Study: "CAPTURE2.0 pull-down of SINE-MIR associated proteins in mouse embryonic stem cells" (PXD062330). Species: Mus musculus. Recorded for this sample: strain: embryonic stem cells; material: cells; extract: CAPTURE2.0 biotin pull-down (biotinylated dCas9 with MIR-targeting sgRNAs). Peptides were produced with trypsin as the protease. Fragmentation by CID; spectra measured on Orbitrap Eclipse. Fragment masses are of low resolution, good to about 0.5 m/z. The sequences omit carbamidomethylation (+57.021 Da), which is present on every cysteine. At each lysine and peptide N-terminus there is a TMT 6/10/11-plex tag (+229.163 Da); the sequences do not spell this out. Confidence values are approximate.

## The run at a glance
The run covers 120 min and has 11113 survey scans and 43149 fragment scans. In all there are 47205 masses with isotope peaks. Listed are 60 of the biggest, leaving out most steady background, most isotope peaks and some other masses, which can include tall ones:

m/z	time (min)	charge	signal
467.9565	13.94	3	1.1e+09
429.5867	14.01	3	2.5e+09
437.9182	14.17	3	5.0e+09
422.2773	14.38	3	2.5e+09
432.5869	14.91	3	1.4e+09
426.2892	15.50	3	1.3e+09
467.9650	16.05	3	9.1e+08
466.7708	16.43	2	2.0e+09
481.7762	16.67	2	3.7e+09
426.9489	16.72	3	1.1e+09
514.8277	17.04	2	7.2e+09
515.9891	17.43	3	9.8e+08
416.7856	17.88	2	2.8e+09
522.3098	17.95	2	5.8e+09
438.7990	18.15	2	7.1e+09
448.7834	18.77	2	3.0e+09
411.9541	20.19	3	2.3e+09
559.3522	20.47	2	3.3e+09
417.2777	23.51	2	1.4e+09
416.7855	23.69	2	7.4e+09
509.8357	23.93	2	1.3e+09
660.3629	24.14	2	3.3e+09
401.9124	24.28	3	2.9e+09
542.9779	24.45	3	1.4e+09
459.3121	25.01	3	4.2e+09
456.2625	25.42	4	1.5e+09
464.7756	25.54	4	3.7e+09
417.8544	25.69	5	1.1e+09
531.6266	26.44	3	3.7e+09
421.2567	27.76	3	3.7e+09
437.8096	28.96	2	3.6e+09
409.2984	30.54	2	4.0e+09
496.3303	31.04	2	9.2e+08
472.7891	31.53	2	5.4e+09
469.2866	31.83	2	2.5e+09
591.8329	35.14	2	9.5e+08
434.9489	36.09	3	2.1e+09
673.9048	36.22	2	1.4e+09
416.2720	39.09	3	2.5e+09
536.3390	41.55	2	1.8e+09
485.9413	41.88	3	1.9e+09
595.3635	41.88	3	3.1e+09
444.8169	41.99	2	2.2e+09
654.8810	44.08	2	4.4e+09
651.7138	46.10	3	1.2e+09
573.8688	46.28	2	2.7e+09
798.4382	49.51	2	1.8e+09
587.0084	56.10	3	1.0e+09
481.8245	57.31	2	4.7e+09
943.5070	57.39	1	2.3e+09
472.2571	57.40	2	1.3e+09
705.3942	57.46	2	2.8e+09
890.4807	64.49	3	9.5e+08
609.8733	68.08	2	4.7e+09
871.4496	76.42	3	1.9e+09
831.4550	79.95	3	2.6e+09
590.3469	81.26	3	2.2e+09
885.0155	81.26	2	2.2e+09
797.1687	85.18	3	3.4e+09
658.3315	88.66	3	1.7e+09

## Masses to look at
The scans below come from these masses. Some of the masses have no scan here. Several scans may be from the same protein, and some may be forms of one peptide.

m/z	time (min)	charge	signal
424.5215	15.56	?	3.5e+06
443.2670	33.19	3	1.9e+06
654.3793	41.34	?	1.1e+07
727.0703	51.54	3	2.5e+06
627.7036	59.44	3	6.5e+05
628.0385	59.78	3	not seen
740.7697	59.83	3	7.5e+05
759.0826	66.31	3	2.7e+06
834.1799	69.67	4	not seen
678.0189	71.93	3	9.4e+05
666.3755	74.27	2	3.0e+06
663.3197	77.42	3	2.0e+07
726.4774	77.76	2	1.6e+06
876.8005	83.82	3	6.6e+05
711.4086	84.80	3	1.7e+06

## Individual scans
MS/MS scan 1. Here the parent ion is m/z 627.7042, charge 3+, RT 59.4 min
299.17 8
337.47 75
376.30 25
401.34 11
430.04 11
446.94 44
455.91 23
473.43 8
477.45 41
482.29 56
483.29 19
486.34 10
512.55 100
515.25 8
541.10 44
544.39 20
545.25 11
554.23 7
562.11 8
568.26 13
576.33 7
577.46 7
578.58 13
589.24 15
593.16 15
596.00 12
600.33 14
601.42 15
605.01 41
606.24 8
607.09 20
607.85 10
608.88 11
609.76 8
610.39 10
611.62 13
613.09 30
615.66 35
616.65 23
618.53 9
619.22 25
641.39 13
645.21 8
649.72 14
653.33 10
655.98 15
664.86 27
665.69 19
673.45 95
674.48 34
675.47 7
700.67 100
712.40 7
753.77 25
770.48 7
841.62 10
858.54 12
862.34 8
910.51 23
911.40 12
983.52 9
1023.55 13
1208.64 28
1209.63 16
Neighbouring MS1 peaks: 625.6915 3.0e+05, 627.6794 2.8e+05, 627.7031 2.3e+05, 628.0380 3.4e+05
Proposed sequence: WPQPTALGQPVTK
How sure: 99%
Annotated peaks: 337.47: y4++ | 376.30: y1 | 401.34: y5++ | 430.04: y6++ | 446.94: b6-H2O++ | 455.91: b6++ | 477.45: y2 | 486.34: y7++ | 512.55: b7++ | 541.10: b8++ | 576.33: y3 | 596.00: b9-H2O++ | 605.01: b9++ | 641.39: b3 | 653.33: b10++ | 673.45: y4 | 674.48: y4 13C | 753.77: b12++ | 858.54: y6 | 910.51: b6 | 911.40: b6 13C | 1023.55: b7 | 1208.64: b9 | 1209.63: b9 13C

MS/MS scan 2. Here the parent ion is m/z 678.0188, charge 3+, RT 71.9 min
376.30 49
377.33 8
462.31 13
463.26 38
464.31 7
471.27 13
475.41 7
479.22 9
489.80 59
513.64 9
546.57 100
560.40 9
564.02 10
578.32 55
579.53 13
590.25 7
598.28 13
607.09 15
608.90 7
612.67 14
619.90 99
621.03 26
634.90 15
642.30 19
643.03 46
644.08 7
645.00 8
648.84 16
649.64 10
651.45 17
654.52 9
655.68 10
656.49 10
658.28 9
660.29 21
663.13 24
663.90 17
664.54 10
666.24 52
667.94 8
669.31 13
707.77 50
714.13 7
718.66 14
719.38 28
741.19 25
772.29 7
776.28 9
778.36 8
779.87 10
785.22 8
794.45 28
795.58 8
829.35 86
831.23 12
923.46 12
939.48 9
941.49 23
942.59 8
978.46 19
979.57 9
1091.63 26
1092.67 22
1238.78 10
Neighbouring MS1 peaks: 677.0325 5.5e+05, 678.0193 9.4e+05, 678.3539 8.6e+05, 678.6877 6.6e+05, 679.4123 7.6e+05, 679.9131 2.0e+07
Proposed sequence: VCEVNFIFSEDSK
How sure: 99%
Annotated peaks: 376.30: y1 | 377.33: y1 13C | 463.26: y2 | 464.31: y2 13C | 471.27: y6++ or b2-H2O | 489.80: b6++ | 546.57: b7++ | 578.32: y3 | 590.25: a3 | 619.90: b8++ | 654.52: b9-H2O++ | 658.28: y9++ | 707.77: y10++ | 772.29: y11++ | 794.45: y5 | 795.58: y5 13C | 829.35: b12++ | 923.46: y6-H2O | 941.49: y6 | 942.59: y6 13C | 978.46: b6 | 979.57: b6 13C | 1091.63: b7 | 1092.67: b7 13C | 1238.78: b8

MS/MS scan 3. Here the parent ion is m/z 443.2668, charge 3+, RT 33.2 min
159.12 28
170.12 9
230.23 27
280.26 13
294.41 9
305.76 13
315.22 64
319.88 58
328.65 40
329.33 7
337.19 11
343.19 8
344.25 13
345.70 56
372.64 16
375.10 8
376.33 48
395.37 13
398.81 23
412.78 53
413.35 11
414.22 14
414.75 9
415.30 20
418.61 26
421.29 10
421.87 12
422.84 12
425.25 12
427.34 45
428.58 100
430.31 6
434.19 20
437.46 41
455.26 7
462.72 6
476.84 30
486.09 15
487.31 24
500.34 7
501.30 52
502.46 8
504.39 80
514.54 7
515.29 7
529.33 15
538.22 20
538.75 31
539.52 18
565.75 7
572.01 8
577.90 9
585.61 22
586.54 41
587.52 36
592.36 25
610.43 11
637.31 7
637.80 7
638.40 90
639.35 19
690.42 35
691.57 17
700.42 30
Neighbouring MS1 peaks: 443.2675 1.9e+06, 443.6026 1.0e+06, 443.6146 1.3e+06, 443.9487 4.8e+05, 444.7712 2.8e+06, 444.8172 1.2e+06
Proposed sequence: VTAHWQK
How sure: 99%
Annotated peaks: 159.12: imm. W | 319.88: b4++ | 329.33: b1 | 345.70: y3++ | 376.33: y1 | 412.78: b5++ | 414.22: y4++ | 430.31: b2 | 437.46: precursor-H2O+++ | 476.84: b6++ | 487.31: y2-NH3 | 500.34: y6++ | 501.30: b3 | 502.46: b3 13C | 504.39: y2 | 638.40: b4 | 639.35: b4 13C | 690.42: y3 | 691.57: y3 13C

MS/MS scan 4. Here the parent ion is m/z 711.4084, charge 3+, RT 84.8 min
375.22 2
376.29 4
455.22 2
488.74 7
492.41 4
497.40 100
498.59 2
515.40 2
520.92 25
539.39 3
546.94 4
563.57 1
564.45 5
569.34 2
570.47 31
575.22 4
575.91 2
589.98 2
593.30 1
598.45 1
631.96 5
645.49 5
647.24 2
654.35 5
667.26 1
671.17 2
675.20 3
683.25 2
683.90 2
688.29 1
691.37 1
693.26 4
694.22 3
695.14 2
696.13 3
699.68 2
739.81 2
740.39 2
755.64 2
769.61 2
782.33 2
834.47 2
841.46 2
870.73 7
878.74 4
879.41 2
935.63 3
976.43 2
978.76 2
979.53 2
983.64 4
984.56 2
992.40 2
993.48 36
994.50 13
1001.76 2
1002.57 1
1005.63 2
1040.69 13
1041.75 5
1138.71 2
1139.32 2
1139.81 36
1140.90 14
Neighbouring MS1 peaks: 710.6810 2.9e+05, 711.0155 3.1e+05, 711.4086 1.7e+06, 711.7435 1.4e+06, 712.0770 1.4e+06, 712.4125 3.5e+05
Proposed sequence: IILWDIGVPNQDYK
How sure: 99%
Annotated peaks: 376.29: y1 | 497.40: y6++ | 520.92: b7++ | 539.39: y2 | 546.94: y7++ | 570.47: b8++ | 631.96: y9++ | 654.35: y3 | 983.64: b6 | 984.56: b6 13C | 993.48: y6 | 994.50: y6 13C | 1040.69: b7 | 1041.75: b7 13C | 1139.81: b8 | 1140.90: b8 13C

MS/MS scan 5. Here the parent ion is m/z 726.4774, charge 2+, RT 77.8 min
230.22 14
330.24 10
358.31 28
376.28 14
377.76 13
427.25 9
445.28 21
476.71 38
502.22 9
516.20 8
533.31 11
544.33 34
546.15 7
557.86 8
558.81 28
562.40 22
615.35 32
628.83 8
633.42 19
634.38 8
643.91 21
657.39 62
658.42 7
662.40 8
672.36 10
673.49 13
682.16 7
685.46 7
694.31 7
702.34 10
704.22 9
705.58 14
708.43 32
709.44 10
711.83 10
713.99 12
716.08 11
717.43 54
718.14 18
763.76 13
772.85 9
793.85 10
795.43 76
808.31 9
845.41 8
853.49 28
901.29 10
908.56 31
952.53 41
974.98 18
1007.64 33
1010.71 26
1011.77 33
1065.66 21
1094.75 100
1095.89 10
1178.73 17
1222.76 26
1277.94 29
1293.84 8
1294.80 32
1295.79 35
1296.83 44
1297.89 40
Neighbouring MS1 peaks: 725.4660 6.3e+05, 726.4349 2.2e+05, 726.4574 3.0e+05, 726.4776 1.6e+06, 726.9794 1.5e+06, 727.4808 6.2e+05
Proposed sequence: QSVLPVVILVR
How sure: 99%
Annotated peaks: 330.24: a1 | 358.31: b1 | 427.25: b2-H2O | 445.28: b2 | 516.20: a3 | 544.33: b3 | 657.39: b4 | 658.42: b4 13C | 717.43: precursor-H2O++ | 795.43: y7 | 853.49: b6 | 908.56: y8 | 952.53: b7 | 1007.64: y9 | 1065.66: b8 | 1094.75: y10 | 1095.89: y10 13C | 1178.73: b9 | 1277.94: b10

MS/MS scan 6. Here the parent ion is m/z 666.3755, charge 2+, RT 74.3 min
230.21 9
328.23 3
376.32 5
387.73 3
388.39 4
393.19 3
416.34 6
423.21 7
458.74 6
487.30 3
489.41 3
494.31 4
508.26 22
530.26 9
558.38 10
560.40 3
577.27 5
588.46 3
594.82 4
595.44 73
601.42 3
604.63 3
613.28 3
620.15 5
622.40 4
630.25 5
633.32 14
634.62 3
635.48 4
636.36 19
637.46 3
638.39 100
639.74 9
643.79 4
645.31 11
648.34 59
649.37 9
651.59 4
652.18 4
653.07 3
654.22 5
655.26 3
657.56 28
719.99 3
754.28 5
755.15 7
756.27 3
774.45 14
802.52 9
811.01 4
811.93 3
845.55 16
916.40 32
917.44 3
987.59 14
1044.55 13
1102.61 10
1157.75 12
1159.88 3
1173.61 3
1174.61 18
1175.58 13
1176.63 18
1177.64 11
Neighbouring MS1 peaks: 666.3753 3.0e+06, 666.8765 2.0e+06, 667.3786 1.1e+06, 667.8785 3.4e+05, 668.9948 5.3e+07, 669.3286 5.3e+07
Proposed sequence: WNMLAAAGLR
How sure: 99%
Annotated peaks: 328.23: y3-NH3 | 388.39: a1 | 487.30: y5 | 530.26: b2 | 558.38: y6 | 633.32: a3 | 657.56: precursor-H2O++ | 774.45: b4 | 802.52: y8 | 845.55: b5 | 916.40: y9 | 917.44: y9 13C | 987.59: b7 | 1044.55: b8 | 1157.75: b9

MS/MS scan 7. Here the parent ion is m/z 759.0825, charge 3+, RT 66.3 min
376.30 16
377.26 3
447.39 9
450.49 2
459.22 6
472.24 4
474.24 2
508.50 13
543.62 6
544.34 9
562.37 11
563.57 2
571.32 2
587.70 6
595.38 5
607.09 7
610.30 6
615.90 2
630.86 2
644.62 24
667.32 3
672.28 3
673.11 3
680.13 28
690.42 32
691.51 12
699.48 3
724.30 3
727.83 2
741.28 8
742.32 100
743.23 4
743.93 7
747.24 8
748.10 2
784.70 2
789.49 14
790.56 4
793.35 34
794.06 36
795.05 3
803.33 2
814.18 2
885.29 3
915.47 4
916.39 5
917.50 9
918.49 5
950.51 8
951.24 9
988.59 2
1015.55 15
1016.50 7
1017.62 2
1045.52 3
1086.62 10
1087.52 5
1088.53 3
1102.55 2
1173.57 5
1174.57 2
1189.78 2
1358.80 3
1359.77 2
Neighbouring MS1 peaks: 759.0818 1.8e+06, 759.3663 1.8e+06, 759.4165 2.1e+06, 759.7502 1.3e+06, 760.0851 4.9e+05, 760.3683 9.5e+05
Proposed sequence: MIAEELVASGGAQVQDAK
How sure: 99%
Annotated peaks: 376.30: y1 | 377.26: y1 13C | 447.39: y2 | 474.24: b2 | 508.50: b7++ | 544.34: y3-H2O | 562.37: y3 | 563.57: y3 13C | 595.38: y10++ | 615.90: b10++ | 630.86: y11++ | 644.62: b11++ | 680.13: b12++ | 690.42: y4 | 691.51: y4 13C | 743.93: b13++ | 789.49: y5 | 790.56: y5 13C | 793.35: b14++ | 803.33: b5 | 917.50: y6 | 918.49: y6 13C | 950.51: b17++ | 988.59: y7 | 1015.55: b7 | 1016.50: b7 13C | 1045.52: y8 | 1086.62: b8 | 1087.52: b8 13C | 1102.55: y9 | 1173.57: b9 | 1174.57: b9 13C | 1189.78: y10 | 1358.80: b12

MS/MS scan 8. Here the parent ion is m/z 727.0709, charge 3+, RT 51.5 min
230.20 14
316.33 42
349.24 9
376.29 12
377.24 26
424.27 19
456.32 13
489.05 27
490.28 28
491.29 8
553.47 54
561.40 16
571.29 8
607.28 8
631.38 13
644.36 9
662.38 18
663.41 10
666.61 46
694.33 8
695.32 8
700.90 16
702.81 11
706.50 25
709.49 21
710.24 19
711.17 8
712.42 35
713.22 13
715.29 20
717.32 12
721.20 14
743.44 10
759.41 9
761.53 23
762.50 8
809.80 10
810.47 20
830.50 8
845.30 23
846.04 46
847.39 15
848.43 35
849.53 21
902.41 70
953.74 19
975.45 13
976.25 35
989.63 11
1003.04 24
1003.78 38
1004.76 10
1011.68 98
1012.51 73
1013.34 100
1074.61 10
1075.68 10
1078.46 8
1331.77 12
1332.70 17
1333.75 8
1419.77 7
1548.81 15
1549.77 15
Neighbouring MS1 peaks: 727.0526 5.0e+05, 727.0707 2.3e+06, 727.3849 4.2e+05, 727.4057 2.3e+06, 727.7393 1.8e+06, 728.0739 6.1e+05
Proposed sequence: FIATVSPEEETDKVR
How sure: 99%
Annotated peaks: 316.33: y3++ | 349.24: a1 | 377.24: b1 | 424.27: y5++ | 490.28: b2 | 491.29: b2 13C | 553.47: y7++ | 561.40: b3 | 631.38: y3 | 644.36: b4-H2O | 662.38: b4 | 663.41: b4 13C | 666.61: y9++ or b10++ | 700.90: y10-H2O++ | 710.24: y10++ | 717.32: b11++ | 721.20: precursor-H2O+++ | 743.44: b5-H2O | 759.41: y11++ | 761.53: b5 | 762.50: b5 13C | 809.80: y12++ | 845.30: y13++ | 847.39: y5 | 848.43: b6 | 849.53: b6 13C | 902.41: y14++ | 953.74: b13++ | 1003.04: b14++ | 1074.61: b8 | 1331.77: y9 | 1332.70: b10 | 1333.75: b10 13C | 1548.81: b12 | 1549.77: b12 13C

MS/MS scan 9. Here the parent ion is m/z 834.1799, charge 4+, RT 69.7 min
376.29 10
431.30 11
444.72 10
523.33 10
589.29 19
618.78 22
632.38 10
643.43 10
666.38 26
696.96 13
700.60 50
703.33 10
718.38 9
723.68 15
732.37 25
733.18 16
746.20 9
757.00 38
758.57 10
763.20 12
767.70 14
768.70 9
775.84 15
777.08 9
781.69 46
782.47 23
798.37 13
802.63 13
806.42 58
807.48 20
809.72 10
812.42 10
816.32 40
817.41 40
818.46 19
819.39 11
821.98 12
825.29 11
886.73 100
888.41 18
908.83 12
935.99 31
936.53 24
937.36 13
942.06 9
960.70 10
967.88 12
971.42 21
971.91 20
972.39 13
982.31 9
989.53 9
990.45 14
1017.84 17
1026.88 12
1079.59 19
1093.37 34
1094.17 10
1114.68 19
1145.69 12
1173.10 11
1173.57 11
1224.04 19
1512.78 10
Proposed sequence: ATSQTVATCGGEAVCVIDCQTGLVLHK
How sure: 90%
Annotated peaks: 376.29: y1 | 700.60: y10++ | 718.38: b5 | 732.37: b13++ | 757.00: y11++ | 781.69: b14++ | 806.42: y12++ | 816.32: y20+++ | 886.73: y13++ | 888.41: b7 | 935.99: y14++ | 967.88: b17++ | 971.91: y15++ | 989.53: b8 | 1093.37: y18++ | 1173.57: y19++ | 1224.04: y20++ | 1512.78: y11

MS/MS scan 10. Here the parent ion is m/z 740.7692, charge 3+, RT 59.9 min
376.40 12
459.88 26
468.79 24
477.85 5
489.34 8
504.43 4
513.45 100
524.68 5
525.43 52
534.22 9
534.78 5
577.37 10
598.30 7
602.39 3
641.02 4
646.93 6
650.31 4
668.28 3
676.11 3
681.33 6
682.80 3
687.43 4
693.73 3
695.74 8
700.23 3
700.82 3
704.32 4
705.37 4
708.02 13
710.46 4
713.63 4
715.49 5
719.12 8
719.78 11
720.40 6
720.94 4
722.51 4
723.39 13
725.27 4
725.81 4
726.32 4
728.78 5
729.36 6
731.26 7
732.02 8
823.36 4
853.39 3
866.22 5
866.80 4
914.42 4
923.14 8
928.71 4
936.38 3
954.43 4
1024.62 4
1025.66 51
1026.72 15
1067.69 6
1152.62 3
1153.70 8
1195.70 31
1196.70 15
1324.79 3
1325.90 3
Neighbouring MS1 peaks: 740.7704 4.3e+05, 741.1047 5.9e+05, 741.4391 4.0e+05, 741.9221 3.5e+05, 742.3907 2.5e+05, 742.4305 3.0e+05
Proposed sequence: EPPQATTLQPPTQILK
How sure: 99%
Annotated peaks: 376.40: y1 | 489.34: y2 | 513.45: y7++ | 525.43: a3 or b8-H2O++ | 534.22: b8++ | 577.37: y8++ | 602.39: y3 | 646.93: b10++ | 681.33: b4 | 695.74: b11++ | 853.39: b6 | 928.71: y6 | 954.43: b7 | 1025.66: y7 | 1026.72: y7 13C | 1067.69: b8 | 1153.70: y8 | 1195.70: b9 | 1196.70: b9 13C

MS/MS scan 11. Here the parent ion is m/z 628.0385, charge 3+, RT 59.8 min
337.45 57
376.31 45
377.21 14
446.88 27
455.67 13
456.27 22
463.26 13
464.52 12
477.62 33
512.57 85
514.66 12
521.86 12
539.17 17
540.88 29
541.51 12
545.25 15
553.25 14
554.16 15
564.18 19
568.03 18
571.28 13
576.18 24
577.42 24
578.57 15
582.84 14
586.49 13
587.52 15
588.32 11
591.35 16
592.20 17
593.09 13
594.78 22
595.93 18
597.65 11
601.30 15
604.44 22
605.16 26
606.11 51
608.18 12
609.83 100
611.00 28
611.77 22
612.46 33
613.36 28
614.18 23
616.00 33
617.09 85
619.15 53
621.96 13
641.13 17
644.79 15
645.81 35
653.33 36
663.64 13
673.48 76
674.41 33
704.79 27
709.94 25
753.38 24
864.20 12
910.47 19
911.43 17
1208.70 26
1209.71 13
Proposed sequence: WPQPTALGQPVTK selected as M+1
How sure: 99%
Annotated peaks: 337.45: y4++ | 376.31: y1 | 377.21: y1 13C | 446.88: b6-H2O++ | 512.57: b7++ | 521.86: y8++ | 540.88: b8++ | 605.16: b9++ | 621.96: precursor-H2O+++ | 653.33: b10++ | 673.48: y4 | 674.41: y4 13C | 753.38: b12++ | 910.47: b6 | 1208.70: b9 | 1209.71: b9 13C

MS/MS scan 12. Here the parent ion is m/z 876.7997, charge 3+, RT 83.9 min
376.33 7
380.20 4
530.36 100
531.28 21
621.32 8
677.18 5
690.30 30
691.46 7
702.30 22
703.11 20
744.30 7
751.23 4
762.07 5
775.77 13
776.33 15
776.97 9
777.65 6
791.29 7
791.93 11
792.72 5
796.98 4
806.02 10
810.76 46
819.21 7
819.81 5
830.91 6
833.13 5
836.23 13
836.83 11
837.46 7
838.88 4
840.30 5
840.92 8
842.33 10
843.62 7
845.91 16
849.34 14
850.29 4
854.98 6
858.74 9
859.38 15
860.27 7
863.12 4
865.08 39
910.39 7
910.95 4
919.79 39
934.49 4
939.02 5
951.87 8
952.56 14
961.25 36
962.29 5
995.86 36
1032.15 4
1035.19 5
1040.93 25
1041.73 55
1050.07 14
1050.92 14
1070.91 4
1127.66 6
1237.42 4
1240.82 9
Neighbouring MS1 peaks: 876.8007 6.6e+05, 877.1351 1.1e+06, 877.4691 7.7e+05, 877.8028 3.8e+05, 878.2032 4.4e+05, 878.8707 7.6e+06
Proposed sequence: LQWSPTNLAYFSLSTCPGK
How sure: 90%
Annotated peaks: 376.33: y1 | 530.36: y3 | 531.28: y3 13C | 690.30: y4 | 691.46: y4 13C | 702.30: b10++ | 744.30: b4 | 776.33: b11++ | 791.29: y5 | 810.76: b12-H2O++ | 919.79: b14++ | 961.25: b15-H2O++ | 1040.93: b16-H2O++ | 1050.07: b16++ | 1240.82: b9

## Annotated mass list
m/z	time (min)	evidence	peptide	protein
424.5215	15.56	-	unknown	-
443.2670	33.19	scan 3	VTAHWQK	LRWD1
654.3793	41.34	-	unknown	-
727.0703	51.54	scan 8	FIATVSPEEETDKVR	LRWD1
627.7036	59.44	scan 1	WPQPTALGQPVTK	LRWD1
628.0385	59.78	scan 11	WPQPTALGQPVTK selected as M+1	LRWD1
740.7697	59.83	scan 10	EPPQATTLQPPTQILK	LRWD1
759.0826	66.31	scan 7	MIAEELVASGGAQVQDAK	LRWD1
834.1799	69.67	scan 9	ATSQTVATCGGEAVCVIDCQTGLVLHK	LRWD1
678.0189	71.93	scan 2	VCEVNFIFSEDSK	LRWD1
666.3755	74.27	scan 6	WNMLAAAGLR	LRWD1
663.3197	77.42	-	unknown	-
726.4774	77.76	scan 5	QSVLPVVILVR	LRWD1
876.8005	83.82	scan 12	LQWSPTNLAYFSLSTCPGK	LRWD1
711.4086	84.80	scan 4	IILWDIGVPNQDYK	LRWD1

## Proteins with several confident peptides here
- Scans 1, 2, 3, 4, 5, 6, 7, 8, 9, 10, 11 and 12: 11 peptides of Leucine-rich repeat and WD repeat-containing protein 1 (LRWD1, Q8BUI3). These scans cover residues 145-166, 194-211, 310-336, 364-373, 419-432, 484-496, 538-567 and 590-618 of its 648 residues.